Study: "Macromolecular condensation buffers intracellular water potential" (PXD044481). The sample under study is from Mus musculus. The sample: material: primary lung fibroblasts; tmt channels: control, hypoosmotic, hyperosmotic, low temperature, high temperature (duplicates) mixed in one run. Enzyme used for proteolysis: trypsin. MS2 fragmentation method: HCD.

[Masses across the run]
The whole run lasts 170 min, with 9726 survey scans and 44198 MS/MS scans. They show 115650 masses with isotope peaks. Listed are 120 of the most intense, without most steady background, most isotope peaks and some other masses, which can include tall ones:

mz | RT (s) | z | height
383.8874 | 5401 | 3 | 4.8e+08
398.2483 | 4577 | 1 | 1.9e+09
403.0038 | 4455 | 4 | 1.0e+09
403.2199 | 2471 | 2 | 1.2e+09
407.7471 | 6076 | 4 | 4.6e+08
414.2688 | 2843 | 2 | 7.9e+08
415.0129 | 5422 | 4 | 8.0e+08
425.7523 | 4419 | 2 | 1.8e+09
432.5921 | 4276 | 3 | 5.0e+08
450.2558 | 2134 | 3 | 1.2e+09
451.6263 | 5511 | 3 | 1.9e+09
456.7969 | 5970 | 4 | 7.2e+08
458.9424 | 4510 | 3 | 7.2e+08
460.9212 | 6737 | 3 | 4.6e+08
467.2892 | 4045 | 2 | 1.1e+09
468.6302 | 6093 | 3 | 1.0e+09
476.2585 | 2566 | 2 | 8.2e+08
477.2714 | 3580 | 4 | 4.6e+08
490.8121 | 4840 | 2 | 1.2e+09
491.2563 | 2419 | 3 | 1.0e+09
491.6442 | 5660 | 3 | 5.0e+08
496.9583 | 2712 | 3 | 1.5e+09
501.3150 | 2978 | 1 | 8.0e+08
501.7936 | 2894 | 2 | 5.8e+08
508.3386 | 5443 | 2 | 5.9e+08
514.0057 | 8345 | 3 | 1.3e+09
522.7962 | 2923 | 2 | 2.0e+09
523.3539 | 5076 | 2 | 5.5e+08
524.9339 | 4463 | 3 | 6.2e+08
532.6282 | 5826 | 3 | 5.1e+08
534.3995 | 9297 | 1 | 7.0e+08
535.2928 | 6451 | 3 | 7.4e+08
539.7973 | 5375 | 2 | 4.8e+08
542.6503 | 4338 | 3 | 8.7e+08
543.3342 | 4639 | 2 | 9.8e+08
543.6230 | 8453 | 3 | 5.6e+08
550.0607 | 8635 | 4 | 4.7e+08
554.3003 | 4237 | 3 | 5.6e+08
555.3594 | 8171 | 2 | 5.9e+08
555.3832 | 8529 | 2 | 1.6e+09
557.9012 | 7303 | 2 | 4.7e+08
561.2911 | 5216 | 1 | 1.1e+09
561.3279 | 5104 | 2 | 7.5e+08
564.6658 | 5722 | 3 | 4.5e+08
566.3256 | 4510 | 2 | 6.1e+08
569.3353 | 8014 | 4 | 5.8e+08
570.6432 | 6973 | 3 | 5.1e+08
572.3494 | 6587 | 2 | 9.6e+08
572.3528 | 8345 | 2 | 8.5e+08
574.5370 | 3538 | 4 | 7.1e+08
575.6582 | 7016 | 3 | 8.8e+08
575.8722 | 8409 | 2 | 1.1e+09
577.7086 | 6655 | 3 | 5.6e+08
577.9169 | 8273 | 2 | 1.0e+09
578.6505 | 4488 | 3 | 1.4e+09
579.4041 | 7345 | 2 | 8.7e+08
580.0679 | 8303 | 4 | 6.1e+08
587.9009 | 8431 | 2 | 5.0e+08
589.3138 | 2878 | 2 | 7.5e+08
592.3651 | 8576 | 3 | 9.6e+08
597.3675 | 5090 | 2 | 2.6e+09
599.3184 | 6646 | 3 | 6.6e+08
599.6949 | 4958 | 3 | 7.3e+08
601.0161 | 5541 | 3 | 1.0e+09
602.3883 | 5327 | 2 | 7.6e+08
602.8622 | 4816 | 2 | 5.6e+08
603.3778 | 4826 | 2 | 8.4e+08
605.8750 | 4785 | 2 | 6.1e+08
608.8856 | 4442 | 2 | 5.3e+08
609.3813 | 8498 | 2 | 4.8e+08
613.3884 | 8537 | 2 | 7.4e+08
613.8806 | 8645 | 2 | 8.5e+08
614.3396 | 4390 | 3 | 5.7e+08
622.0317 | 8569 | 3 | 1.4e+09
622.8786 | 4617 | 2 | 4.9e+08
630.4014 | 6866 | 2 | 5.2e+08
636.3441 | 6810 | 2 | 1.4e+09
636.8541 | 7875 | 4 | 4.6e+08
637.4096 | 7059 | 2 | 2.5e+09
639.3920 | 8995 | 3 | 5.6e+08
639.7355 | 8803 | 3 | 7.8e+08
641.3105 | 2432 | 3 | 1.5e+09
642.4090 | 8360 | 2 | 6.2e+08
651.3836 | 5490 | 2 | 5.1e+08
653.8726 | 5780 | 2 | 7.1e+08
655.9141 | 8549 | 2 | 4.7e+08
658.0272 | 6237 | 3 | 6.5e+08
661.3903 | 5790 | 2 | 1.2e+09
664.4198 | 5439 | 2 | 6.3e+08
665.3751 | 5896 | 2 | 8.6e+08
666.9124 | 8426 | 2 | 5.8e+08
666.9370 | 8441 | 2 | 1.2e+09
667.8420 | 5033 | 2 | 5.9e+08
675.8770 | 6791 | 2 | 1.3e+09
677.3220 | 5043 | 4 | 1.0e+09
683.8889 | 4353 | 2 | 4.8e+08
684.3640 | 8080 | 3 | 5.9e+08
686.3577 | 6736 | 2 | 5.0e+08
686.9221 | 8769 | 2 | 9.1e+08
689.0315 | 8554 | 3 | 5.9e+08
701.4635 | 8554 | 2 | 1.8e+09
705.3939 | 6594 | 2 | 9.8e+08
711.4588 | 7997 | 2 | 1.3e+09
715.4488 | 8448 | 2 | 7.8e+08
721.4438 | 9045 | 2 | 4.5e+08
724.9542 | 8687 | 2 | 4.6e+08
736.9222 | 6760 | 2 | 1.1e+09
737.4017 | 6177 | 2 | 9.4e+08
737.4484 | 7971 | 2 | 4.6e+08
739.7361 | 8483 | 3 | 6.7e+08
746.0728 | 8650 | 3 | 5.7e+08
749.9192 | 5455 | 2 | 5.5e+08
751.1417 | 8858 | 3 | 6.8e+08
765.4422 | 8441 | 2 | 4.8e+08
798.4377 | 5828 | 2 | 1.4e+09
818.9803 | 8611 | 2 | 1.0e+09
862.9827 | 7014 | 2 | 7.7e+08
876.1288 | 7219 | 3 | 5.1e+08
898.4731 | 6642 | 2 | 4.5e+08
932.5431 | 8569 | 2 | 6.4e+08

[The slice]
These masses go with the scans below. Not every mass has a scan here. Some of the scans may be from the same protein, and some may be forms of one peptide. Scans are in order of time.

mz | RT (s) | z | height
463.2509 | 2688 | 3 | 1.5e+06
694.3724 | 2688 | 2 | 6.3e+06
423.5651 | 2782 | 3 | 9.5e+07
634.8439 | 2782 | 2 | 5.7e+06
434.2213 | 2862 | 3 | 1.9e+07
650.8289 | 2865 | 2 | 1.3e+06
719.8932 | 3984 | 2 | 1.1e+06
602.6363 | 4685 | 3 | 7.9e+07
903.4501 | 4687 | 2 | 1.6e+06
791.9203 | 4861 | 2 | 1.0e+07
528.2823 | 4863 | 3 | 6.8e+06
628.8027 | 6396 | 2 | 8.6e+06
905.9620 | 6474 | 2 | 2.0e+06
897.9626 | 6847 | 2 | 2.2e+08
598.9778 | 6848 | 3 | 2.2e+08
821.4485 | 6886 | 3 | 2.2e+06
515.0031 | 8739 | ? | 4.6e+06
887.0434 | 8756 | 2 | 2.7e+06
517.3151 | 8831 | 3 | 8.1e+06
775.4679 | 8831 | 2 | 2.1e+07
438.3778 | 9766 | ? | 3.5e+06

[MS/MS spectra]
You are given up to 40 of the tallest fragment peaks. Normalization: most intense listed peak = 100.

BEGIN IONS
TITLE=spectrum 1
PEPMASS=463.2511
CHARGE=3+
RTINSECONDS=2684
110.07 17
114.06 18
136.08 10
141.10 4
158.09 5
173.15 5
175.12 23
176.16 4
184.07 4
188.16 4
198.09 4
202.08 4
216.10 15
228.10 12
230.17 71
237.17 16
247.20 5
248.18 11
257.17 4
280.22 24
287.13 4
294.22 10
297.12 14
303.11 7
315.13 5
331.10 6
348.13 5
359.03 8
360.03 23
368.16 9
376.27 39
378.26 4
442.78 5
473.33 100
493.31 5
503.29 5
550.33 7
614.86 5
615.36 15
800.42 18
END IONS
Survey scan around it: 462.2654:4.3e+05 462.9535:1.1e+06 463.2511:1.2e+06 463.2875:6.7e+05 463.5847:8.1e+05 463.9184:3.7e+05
Top hit: (ac)-ANSANTNTVPK(tmt) (high)
From: Transcription initiation factor IIA subunit 1 (Gtf2a1, Q99PM3)
Peaks accounted for:
m/z 473.33: y2
m/z 230.17: tag ion
m/z 376.27: y1
m/z 114.06: b1
m/z 237.17: y2++
m/z 297.12: b3-H2O
m/z 228.10: b2
m/z 368.16: b4-H2O
m/z 315.13: b3
m/z 287.13: a3

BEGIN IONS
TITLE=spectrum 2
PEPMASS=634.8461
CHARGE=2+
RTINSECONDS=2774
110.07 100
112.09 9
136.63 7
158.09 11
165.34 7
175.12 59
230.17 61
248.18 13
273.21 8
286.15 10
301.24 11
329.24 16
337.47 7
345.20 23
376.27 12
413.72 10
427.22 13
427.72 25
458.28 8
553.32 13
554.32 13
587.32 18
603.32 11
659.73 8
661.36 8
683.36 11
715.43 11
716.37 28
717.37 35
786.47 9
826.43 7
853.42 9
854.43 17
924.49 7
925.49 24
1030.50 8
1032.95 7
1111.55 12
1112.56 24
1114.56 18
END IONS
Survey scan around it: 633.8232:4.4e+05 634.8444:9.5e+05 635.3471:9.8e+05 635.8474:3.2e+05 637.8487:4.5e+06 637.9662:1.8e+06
Top hit: (tmt)-DIEEHLQR (fairly high)
From: E3 ubiquitin-protein ligase CHIP (Stub1, Q9WUD1)
Peaks accounted for:
m/z 110.07: imm H
m/z 230.17: tag ion
m/z 175.12: y1
m/z 716.37: b4
m/z 345.20: b1
m/z 587.32: b3
m/z 427.22: b5++
m/z 553.32: y4
m/z 158.09: y1-NH3
m/z 286.15: y2-NH3
m/z 112.09: imm R-NH3
m/z 458.28: b2
m/z 924.49: y7

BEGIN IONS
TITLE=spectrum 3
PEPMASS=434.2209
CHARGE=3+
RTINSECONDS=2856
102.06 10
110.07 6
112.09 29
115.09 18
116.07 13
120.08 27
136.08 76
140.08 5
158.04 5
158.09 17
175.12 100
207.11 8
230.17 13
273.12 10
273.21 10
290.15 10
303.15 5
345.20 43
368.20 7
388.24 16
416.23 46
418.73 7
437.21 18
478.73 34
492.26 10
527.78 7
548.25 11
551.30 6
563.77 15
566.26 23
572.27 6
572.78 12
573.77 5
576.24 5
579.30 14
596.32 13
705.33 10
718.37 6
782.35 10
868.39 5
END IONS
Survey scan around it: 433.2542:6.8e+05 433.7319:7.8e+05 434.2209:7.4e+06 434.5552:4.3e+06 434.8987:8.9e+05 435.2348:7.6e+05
Top hit: (tmt)-DAYREFDR (high)
From: Rho GTPase-activating protein 1 (Arhgap1, Q5FWK3)
Peaks accounted for:
m/z 175.12: y1
m/z 136.08: imm Y
m/z 416.23: b2
m/z 345.20: b1
m/z 478.73: y7++
m/z 112.09: imm R-NH3
m/z 120.08: imm F
m/z 566.26: y4
m/z 437.21: y3
m/z 158.09: y1-NH3
m/z 388.24: a2
m/z 563.77: b7++
m/z 579.30: b3
m/z 230.17: tag ion
m/z 548.25: y4-H2O
m/z 705.33: y5-NH3
m/z 290.15: y2
m/z 102.06: imm E
m/z 273.12: y2-NH3
m/z 368.20: b4++
m/z 551.30: a3
m/z 718.37: b4-NH3
m/z 868.39: y6-NH3

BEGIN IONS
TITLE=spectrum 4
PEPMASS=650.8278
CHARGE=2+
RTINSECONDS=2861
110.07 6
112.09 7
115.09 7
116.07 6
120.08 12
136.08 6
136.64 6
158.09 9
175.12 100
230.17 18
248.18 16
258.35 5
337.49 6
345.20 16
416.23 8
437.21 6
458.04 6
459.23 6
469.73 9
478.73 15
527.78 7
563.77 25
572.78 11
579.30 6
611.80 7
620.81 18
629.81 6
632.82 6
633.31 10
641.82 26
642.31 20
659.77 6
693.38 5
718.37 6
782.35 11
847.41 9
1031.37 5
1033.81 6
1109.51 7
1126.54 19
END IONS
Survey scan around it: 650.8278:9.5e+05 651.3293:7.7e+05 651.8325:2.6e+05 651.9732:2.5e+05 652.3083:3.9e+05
The same neutral mass as scan 3, in a different charge state and at about the same time. The peaks in common include scan 3's b1, b2, b3, b7++, y1, y3 and y7++.
Top hit: (tmt)-DAYREFDR (fairly high)
From: Rho GTPase-activating protein 1 (Arhgap1, Q5FWK3)
Peaks accounted for:
m/z 175.12: y1
m/z 641.82: p-H2O++
m/z 563.77: b7++
m/z 642.31: p-NH3++
m/z 1126.54: b7
m/z 230.17: tag ion
m/z 345.20: b1
m/z 478.73: y7++
m/z 120.08: imm F
m/z 847.41: b5-NH3
m/z 158.09: y1-NH3
m/z 469.73: y7-H2O++
m/z 416.23: b2
m/z 112.09: imm R-NH3
m/z 1109.51: b7-NH3
m/z 579.30: b3
m/z 718.37: b4-NH3
m/z 437.21: y3
m/z 136.08: imm Y

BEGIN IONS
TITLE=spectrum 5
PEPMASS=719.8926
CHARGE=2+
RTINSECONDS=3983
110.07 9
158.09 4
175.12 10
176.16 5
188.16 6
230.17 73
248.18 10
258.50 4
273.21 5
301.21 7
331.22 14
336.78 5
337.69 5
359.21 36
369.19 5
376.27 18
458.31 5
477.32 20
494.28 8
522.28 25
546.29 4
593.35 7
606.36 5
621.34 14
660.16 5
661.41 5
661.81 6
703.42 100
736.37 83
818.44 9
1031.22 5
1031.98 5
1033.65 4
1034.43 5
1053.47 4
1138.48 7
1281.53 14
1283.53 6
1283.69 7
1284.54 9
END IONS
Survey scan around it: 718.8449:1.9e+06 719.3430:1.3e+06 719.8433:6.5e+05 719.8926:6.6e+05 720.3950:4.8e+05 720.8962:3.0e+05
Top hit: (tmt)-EYVDPETK(tmt) (high)
From: Casein kinase I isoform gamma-1 (Csnk1g1, Q8BTH8)
Peaks accounted for:
m/z 703.42: y4
m/z 736.37: b4
m/z 230.17: tag ion
m/z 359.21: b1
m/z 522.28: b2
m/z 477.32: y2
m/z 376.27: y1
m/z 331.22: a1
m/z 621.34: b3
m/z 818.44: y5
m/z 494.28: a2
m/z 593.35: a3
m/z 606.36: y3

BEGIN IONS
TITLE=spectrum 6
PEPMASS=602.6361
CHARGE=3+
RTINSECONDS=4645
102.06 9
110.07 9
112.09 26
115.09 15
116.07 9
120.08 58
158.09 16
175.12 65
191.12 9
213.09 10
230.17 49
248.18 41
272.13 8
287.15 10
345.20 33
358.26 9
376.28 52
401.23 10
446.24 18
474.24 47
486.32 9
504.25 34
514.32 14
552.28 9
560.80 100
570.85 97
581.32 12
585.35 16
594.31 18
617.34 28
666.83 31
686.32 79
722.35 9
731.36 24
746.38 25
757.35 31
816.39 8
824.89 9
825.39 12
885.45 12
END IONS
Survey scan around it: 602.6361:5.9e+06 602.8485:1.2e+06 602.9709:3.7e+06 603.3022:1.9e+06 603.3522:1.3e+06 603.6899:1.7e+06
Top hit: (tmt)-DEPDAFRELGTGNR (high)
From: Prolyl 4-hydroxylase subunit alpha-1 (P4ha1, Q60715)
Peaks accounted for:
m/z 560.80: y10++
m/z 686.32: b4
m/z 175.12: y1
m/z 120.08: imm F
m/z 230.17: tag ion
m/z 474.24: b2
m/z 504.25: y5
m/z 345.20: b1
m/z 666.83: y12++
m/z 757.35: b5
m/z 617.34: y6
m/z 112.09: imm R-NH3
m/z 746.38: y7
m/z 731.36: y13++
m/z 446.24: a2
m/z 158.09: y1-NH3
m/z 885.45: y8-NH3
m/z 213.09: int. PD
m/z 722.35: b11-NH3++
m/z 102.06: imm E
m/z 552.28: y10-NH3++
m/z 272.13: y2-NH3
m/z 816.39: b13++

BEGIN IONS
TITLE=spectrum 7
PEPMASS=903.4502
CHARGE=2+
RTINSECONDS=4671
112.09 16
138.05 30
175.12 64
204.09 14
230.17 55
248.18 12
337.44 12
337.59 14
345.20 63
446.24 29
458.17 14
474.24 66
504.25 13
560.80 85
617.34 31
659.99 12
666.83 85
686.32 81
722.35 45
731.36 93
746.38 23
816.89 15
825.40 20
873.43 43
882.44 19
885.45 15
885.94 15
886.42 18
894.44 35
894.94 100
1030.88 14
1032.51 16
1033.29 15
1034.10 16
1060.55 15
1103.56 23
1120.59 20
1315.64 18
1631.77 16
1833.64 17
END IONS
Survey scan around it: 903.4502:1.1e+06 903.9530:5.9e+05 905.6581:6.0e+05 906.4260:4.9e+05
Same neutral mass as scan 6, in a different charge state and at about the same time. Recurring here: scan 6's b4, y1, y5, y6, y7, y10++, y12++ and y13++.
Top hit: (tmt)-DEPDAFRELGTGNR (high)
From: Prolyl 4-hydroxylase subunit alpha-1 (P4ha1, Q60715)
Peaks accounted for:
m/z 894.94: p-NH3++
m/z 731.36: y13++
m/z 666.83: y12++
m/z 560.80: y10++
m/z 686.32: b4
m/z 474.24: b2
m/z 175.12: y1
m/z 345.20: b1
m/z 230.17: tag ion
m/z 722.35: b11-NH3++
m/z 894.44: p-H2O++
m/z 617.34: y6
m/z 446.24: a2
m/z 746.38: y7
m/z 1103.56: y10-NH3
m/z 1120.59: y10
m/z 1315.64: y12-NH3
m/z 1631.77: b13
m/z 112.09: imm R-NH3
m/z 885.45: y8-NH3
m/z 504.25: y5

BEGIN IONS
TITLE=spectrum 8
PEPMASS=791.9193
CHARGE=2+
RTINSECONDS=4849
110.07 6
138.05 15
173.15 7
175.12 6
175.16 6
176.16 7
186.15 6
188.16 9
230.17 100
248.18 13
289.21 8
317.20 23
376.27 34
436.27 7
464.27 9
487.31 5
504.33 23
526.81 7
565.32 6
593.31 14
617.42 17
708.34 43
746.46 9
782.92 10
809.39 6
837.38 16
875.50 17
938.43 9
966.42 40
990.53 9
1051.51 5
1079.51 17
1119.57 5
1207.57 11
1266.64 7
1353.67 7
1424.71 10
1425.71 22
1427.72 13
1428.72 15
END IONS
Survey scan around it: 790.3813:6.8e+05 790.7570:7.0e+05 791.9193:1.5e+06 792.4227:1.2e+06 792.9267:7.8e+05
Top hit: (tmt)-SFEDEEIQK(tmt) (high)
From: A-kinase anchor protein 8 (Akap8, Q9DBR0)
Peaks accounted for:
m/z 230.17: tag ion
m/z 708.34: b4
m/z 966.42: b6
m/z 376.27: y1
m/z 504.33: y2
m/z 317.20: b1
m/z 875.50: y5
m/z 1079.51: b7
m/z 617.42: y3
m/z 837.38: b5
m/z 593.31: b3
m/z 1207.57: b8
m/z 782.92: p-H2O++
m/z 464.27: b2
m/z 938.43: a6
m/z 746.46: y4
m/z 990.53: y6
m/z 289.21: a1
m/z 436.27: a2
m/z 1266.64: y8
m/z 809.39: a5
m/z 565.32: a3
m/z 1119.57: y7
m/z 1051.51: a7
m/z 487.31: y2-NH3

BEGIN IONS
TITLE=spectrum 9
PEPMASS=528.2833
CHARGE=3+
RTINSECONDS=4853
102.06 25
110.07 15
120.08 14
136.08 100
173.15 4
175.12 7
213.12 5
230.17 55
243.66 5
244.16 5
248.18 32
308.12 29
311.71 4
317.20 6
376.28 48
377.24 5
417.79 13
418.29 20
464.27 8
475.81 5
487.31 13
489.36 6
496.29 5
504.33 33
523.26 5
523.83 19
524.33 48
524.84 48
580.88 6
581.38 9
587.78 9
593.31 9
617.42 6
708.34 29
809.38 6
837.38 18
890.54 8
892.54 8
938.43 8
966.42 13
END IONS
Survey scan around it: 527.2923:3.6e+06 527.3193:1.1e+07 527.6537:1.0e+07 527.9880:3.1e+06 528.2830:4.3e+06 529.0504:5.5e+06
The same neutral mass as scan 8, in a different charge state and at about the same time. The peaks in common include scan 8's b2, b3, b4, b5, b6, y1, y2 and y3.
Top hit: (tmt)-SFEDEEIQK(tmt) (high)
From: A-kinase anchor protein 8 (Akap8, Q9DBR0)
Peaks accounted for:
m/z 230.17: tag ion
m/z 376.28: y1
m/z 504.33: y2
m/z 708.34: b4
m/z 102.06: imm E
m/z 837.38: b5
m/z 120.08: imm F
m/z 966.42: b6
m/z 487.31: y2-NH3
m/z 593.31: b3
m/z 938.43: a6
m/z 464.27: b2
m/z 617.42: y3
m/z 317.20: b1
m/z 809.38: a5
m/z 244.16: y2-NH3++

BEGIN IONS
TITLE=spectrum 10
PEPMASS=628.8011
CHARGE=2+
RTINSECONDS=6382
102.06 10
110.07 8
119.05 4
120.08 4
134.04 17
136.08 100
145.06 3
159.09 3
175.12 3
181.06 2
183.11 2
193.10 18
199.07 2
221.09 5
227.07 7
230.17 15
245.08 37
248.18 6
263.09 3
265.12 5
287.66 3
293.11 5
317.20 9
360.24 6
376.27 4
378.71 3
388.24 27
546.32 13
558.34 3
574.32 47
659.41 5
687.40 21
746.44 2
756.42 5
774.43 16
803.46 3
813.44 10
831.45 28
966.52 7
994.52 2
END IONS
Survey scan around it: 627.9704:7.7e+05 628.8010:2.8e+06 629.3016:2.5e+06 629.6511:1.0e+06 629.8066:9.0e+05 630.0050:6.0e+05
Top hit: (tmt)-SAWLSGYED (high)
From: Prolyl 4-hydroxylase subunit alpha-1 (P4ha1, Q60715)
Peaks accounted for:
m/z 136.08: imm Y
m/z 574.32: b3
m/z 245.08: y2-H2O
m/z 831.45: b6
m/z 388.24: b2
m/z 687.40: b4
m/z 193.10: int. GY-CO
m/z 134.04: y1
m/z 774.43: b5
m/z 230.17: tag ion
m/z 546.32: a3
m/z 813.44: b6-H2O
m/z 102.06: imm E
m/z 317.20: b1
m/z 966.52: a7
m/z 360.24: a2
m/z 293.11: int. YE
m/z 265.12: int. YE-CO
m/z 659.41: a4
m/z 221.09: int. GY
m/z 756.42: b5-H2O
m/z 803.46: a6
m/z 263.09: y2
m/z 159.09: imm W
m/z 145.06: int. SG
m/z 746.44: a5
m/z 994.52: b7

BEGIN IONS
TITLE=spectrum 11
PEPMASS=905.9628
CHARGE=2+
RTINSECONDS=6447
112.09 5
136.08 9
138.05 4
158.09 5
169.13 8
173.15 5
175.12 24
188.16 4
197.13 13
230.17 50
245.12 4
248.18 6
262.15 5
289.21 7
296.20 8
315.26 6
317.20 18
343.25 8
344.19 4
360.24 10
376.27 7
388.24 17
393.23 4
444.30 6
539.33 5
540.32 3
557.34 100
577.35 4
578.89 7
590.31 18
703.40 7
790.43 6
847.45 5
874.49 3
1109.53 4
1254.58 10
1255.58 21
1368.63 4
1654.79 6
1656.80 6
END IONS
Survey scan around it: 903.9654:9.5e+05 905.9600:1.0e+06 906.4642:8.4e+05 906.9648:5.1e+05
Top hit: (tmt)-SAW(ox)LSGYEDPVVSR (fairly high)
From: Prolyl 4-hydroxylase subunit alpha-1 (P4ha1, Q60715)
Peaks accounted for:
m/z 557.34: y5
m/z 230.17: tag ion
m/z 175.12: y1
m/z 590.31: b3
m/z 317.20: b1
m/z 388.24: b2
m/z 197.13: int. PV
m/z 360.24: a2
m/z 1254.58: b9
m/z 136.08: imm Y
m/z 296.20: int. PVV
m/z 169.13: int. PV-CO
m/z 289.21: a1
m/z 703.40: b4
m/z 790.43: b5
m/z 158.09: y1-NH3
m/z 262.15: y2
m/z 847.45: b6
m/z 539.33: y5-H2O
m/z 112.09: imm R-NH3
m/z 344.19: y3-NH3
m/z 245.12: y2-NH3
m/z 540.32: y5-NH3

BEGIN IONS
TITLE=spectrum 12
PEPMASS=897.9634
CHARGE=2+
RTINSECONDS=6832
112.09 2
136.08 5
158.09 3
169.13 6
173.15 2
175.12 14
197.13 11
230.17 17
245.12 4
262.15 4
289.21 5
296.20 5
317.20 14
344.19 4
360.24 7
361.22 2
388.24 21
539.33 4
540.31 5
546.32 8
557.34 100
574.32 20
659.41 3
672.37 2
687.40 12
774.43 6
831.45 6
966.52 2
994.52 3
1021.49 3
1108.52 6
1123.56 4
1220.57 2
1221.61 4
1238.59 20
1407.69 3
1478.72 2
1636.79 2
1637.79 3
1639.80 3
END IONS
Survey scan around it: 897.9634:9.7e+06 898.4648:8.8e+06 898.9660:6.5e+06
Relative to scan 11, this peptide measures about 16.00 Da lighter. Shared peaks include that scan's b1, b2, y1, y2 and y5. Moved by the same mass: that scan's b3 to 574.32, b4 to 687.40, b5 to 774.43, b6 to 831.45, b9 to 1238.59.
Top hit: (tmt)-SAWLSGYEDPVVSR (high)
From: Prolyl 4-hydroxylase subunit alpha-1 (P4ha1, Q60715)
Peaks accounted for:
m/z 557.34: y5
m/z 388.24: b2
m/z 574.32: b3
m/z 1238.59: b9
m/z 230.17: tag ion
m/z 175.12: y1
m/z 317.20: b1
m/z 687.40: b4
m/z 197.13: int. PV
m/z 546.32: a3
m/z 360.24: a2
m/z 169.13: int. PV-CO
m/z 831.45: b6
m/z 774.43: b5
m/z 1108.52: y10
m/z 296.20: int. PVV
m/z 540.31: y5-NH3
m/z 289.21: a1
m/z 136.08: imm Y
m/z 245.12: y2-NH3
m/z 344.19: y3-NH3
m/z 262.15: y2
m/z 539.33: y5-H2O
m/z 1123.56: b8
m/z 1221.61: y11
m/z 994.52: b7
m/z 158.09: y1-NH3
m/z 659.41: a4
m/z 1407.69: y12
m/z 1021.49: y9
m/z 966.52: a7
m/z 672.37: y6
m/z 1478.72: y13
m/z 361.22: y3
m/z 112.09: imm R-NH3
m/z 1220.57: b9-H2O

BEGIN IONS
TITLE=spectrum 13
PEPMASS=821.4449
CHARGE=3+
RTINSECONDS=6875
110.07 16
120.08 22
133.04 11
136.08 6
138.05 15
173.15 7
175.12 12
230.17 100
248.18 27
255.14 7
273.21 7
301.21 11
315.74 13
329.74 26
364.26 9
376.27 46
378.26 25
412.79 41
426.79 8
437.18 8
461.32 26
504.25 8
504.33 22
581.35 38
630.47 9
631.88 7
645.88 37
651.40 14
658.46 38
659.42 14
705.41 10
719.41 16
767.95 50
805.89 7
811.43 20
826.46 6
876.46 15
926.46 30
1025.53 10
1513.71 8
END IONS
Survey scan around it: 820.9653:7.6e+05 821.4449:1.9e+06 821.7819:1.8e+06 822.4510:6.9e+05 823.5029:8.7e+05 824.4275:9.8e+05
Top hit: (tmt)-AK(tmt)PPPPDEFVDC(cam)FQK(tmt) (fairly high)
From: Epidermal growth factor receptor kinase substrate 8 (Eps8, Q08509)
Peaks accounted for:
m/z 230.17: tag ion
m/z 376.27: y1
m/z 658.46: b2
m/z 581.35: b7++
m/z 645.88: b8++
m/z 926.46: y5
m/z 329.74: b2++
m/z 378.26: b3++
m/z 120.08: imm F
m/z 504.33: y2
m/z 811.43: y4
m/z 719.41: b9++
m/z 651.40: y3
m/z 301.21: b1
m/z 133.04: imm C(cam)
m/z 1025.53: y6
m/z 630.47: a2
m/z 1513.71: y10
m/z 504.25: int. PPPPD
m/z 426.79: b4++
m/z 805.89: y11++
m/z 273.21: a1
m/z 826.46: b11++

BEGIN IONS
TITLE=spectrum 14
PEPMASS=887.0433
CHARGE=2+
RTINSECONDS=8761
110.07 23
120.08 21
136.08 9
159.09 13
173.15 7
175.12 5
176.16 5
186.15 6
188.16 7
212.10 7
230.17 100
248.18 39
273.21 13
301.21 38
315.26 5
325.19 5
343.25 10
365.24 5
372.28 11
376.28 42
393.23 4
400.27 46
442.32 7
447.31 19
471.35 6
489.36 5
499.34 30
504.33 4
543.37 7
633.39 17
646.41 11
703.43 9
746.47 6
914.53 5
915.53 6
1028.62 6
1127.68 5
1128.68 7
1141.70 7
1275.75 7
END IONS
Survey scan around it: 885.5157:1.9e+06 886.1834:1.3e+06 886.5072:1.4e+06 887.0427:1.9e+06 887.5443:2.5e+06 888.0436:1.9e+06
Top hit: (tmt)-AVVFGPNLLWAK(tmt) (high)
From: Rho GTPase-activating protein 1 (Arhgap1, Q5FWK3)
Peaks accounted for:
m/z 230.17: tag ion
m/z 400.27: b2
m/z 376.28: y1
m/z 301.21: b1
m/z 499.34: b3
m/z 120.08: imm F
m/z 447.31: y2
m/z 633.39: y3
m/z 273.21: a1
m/z 159.09: imm W
m/z 646.41: b4
m/z 372.28: a2
m/z 703.43: b5
m/z 212.10: int. PN
m/z 471.35: a3
m/z 746.47: y4
m/z 915.53: b7 M+1
m/z 914.53: b7
m/z 1127.68: y8
m/z 325.19: int. PNL

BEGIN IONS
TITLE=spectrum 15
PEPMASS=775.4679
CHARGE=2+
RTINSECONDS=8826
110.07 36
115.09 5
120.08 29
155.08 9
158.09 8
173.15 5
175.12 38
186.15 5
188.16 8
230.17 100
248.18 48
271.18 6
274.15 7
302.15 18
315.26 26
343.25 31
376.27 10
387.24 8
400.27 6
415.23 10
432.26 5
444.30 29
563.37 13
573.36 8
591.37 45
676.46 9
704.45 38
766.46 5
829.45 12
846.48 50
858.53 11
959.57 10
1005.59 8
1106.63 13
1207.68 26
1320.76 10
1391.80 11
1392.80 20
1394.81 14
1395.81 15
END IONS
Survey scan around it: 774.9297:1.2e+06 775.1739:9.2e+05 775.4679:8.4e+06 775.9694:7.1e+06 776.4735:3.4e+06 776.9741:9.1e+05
Top hit: (tmt)-LTFIPGFIGSLR (high)
From: Erbin (Erbin, Q80TH2)
Peaks accounted for:
m/z 230.17: tag ion
m/z 846.48: y8
m/z 591.37: b3
m/z 704.45: b4
m/z 175.12: y1
m/z 343.25: b1
m/z 444.30: b2
m/z 120.08: imm F
m/z 1207.68: y11
m/z 315.26: a1
m/z 302.15: int. PGF
m/z 563.37: a3
m/z 1106.63: y10
m/z 829.45: y8-NH3
m/z 858.53: b6
m/z 415.23: y4-NH3
m/z 959.57: y9
m/z 155.08: int. PG
m/z 676.46: a4
m/z 573.36: b3-H2O
m/z 158.09: y1-NH3
m/z 1005.59: b7
m/z 271.18: y2-NH3
m/z 766.46: p-H2O++
m/z 432.26: y4

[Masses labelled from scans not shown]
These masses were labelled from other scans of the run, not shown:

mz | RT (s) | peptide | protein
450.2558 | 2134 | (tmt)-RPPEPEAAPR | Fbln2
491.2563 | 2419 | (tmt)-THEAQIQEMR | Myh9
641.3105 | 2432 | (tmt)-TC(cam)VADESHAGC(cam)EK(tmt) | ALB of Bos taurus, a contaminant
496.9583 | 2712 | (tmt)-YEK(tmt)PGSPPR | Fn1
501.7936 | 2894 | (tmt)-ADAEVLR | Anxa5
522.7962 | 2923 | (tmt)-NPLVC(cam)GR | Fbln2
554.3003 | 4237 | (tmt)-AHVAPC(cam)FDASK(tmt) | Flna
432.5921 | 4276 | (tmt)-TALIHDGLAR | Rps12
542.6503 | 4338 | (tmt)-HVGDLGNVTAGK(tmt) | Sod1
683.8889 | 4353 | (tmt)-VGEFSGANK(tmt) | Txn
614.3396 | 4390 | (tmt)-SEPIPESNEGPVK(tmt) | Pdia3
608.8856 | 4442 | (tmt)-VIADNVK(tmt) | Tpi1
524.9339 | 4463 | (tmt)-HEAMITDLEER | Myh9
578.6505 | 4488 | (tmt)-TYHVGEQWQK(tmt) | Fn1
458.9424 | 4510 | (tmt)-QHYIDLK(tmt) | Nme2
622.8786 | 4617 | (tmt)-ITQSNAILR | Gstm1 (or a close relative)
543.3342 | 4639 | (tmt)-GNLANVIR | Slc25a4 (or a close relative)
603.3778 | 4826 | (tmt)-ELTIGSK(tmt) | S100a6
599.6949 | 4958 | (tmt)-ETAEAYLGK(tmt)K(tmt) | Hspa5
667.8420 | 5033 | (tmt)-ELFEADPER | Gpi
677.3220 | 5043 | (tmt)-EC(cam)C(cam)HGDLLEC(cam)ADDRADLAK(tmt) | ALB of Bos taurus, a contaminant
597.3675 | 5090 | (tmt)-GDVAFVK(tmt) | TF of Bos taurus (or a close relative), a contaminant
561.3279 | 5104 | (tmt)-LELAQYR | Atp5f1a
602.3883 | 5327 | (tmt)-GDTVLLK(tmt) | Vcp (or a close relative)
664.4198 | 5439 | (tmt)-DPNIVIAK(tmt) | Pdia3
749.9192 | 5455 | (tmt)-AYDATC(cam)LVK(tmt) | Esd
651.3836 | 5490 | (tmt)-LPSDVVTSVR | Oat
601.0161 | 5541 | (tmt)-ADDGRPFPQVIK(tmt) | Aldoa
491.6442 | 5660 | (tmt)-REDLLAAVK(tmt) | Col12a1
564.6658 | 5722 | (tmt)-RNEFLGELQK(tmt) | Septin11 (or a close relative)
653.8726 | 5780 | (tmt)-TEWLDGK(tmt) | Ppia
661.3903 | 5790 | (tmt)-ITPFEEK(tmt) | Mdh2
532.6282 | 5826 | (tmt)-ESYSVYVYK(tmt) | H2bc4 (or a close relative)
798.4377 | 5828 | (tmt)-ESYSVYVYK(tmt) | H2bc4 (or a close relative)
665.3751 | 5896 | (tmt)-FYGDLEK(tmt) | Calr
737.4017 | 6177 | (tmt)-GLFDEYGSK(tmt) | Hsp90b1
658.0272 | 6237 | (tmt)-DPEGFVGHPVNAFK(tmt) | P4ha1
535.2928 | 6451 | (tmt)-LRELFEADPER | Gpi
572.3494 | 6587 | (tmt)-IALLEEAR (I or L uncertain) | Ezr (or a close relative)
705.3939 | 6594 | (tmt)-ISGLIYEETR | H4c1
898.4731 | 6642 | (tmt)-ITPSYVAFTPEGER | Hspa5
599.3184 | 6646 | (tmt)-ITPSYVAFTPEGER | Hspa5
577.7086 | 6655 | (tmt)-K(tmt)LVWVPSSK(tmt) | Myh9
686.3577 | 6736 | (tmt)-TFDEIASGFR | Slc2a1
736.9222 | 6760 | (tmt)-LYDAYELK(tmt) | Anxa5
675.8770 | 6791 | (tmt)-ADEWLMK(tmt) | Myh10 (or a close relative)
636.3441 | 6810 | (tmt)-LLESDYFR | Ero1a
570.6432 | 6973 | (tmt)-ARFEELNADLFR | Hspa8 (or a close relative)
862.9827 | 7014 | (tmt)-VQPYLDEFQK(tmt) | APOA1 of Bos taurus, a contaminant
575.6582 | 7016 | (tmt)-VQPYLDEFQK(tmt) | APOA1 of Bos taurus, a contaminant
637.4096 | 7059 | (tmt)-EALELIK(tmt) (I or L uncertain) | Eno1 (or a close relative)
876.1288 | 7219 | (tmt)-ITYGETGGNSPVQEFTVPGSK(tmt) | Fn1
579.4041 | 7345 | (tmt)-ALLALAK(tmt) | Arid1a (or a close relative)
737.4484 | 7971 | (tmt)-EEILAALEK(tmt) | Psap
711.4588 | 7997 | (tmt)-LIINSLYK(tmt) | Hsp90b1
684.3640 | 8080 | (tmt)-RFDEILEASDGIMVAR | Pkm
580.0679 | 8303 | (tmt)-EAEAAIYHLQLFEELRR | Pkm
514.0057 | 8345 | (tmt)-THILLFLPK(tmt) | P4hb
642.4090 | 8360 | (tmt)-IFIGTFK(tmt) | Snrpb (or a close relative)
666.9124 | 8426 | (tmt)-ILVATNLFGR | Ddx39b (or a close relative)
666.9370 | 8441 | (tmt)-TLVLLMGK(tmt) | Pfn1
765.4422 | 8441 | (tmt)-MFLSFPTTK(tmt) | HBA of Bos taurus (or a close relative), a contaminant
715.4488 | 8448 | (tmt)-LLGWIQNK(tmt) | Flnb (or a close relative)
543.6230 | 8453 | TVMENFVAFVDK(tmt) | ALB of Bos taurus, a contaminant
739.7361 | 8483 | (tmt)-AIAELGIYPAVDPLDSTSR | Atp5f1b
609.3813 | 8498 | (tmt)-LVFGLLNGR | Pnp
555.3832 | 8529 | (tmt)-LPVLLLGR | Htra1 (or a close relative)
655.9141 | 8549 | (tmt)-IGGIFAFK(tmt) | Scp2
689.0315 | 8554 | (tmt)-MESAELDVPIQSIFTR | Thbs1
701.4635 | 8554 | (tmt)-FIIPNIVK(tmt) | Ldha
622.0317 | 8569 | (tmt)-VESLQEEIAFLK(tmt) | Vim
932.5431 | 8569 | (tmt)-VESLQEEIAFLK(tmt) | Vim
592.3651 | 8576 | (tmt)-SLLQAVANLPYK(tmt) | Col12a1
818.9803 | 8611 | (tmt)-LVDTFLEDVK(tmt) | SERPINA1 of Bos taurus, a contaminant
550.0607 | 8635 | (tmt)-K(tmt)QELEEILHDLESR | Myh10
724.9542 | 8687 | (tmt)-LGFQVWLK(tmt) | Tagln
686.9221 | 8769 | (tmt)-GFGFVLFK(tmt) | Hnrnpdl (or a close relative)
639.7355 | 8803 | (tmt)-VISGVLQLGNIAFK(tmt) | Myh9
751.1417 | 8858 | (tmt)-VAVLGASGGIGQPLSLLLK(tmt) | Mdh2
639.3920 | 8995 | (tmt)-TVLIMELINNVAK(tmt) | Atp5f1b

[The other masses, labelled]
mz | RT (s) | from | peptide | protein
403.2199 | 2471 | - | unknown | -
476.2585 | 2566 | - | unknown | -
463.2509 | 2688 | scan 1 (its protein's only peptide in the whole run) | (ac)-ANSANTNTVPK(tmt) | Gtf2a1 (rests on one peptide)
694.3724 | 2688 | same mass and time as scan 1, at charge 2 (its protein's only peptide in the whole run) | (ac)-ANSANTNTVPK(tmt) | Gtf2a1 (rests on one peptide)
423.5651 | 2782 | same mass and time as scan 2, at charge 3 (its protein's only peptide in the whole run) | (tmt)-DIEEHLQR | Stub1 (rests on one peptide)
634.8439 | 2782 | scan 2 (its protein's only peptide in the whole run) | (tmt)-DIEEHLQR | Stub1 (rests on one peptide)
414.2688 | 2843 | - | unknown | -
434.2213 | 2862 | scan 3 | (tmt)-DAYREFDR | Arhgap1
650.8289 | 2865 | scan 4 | (tmt)-DAYREFDR | Arhgap1
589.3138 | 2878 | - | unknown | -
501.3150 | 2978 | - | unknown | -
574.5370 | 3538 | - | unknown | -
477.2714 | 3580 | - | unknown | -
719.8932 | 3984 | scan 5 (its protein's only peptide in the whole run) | (tmt)-EYVDPETK(tmt) | Csnk1g1 (rests on one peptide)
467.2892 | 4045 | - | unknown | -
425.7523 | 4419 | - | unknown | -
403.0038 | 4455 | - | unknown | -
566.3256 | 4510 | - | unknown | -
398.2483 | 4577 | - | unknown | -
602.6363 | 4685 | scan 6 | (tmt)-DEPDAFRELGTGNR | P4ha1
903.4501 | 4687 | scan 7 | (tmt)-DEPDAFRELGTGNR | P4ha1
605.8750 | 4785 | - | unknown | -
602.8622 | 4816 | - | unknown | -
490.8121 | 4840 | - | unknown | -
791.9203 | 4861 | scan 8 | (tmt)-SFEDEEIQK(tmt) | Akap8
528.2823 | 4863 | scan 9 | (tmt)-SFEDEEIQK(tmt) | Akap8
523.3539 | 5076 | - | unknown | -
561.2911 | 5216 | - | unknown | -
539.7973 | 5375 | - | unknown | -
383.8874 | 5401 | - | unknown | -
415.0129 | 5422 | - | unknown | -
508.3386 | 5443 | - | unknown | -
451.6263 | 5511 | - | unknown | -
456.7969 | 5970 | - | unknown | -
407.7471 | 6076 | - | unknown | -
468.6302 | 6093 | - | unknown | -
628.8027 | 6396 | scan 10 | (tmt)-SAWLSGYED | P4ha1
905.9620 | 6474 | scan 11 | (tmt)-SAW(ox)LSGYEDPVVSR | P4ha1
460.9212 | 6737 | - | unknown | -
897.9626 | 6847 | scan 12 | (tmt)-SAWLSGYEDPVVSR | P4ha1
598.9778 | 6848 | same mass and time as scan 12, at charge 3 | (tmt)-SAWLSGYEDPVVSR | P4ha1
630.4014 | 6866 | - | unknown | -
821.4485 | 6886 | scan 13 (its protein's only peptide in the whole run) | (tmt)-AK(tmt)PPPPDEFVDC(cam)FQK(tmt) | Eps8 (rests on one peptide)
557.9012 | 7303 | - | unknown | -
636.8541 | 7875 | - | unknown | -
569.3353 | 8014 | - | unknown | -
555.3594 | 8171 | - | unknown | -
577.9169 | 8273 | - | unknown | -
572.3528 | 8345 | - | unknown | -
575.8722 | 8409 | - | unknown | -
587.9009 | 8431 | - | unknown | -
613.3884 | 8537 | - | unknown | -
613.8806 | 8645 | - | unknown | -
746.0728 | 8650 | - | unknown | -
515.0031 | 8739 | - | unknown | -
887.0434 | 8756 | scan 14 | (tmt)-AVVFGPNLLWAK(tmt) | Arhgap1
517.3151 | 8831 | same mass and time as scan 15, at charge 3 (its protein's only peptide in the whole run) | (tmt)-LTFIPGFIGSLR | Erbin (rests on one peptide)
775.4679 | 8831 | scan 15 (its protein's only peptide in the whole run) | (tmt)-LTFIPGFIGSLR | Erbin (rests on one peptide)
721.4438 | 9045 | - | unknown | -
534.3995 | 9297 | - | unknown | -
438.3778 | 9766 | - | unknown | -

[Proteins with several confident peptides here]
- Scans 3, 4 and 14: 2 peptides of Rho GTPase-activating protein 1 (Arhgap1, Q5FWK3). These scans cover residues 142-149 and 393-404 of its 439 residues.
- Scans 6, 7, 10, 11 and 12: 3 peptides of Prolyl 4-hydroxylase subunit alpha-1 (P4ha1, Q60715). These scans cover residues 383-396 and 436-449 of its 534 residues.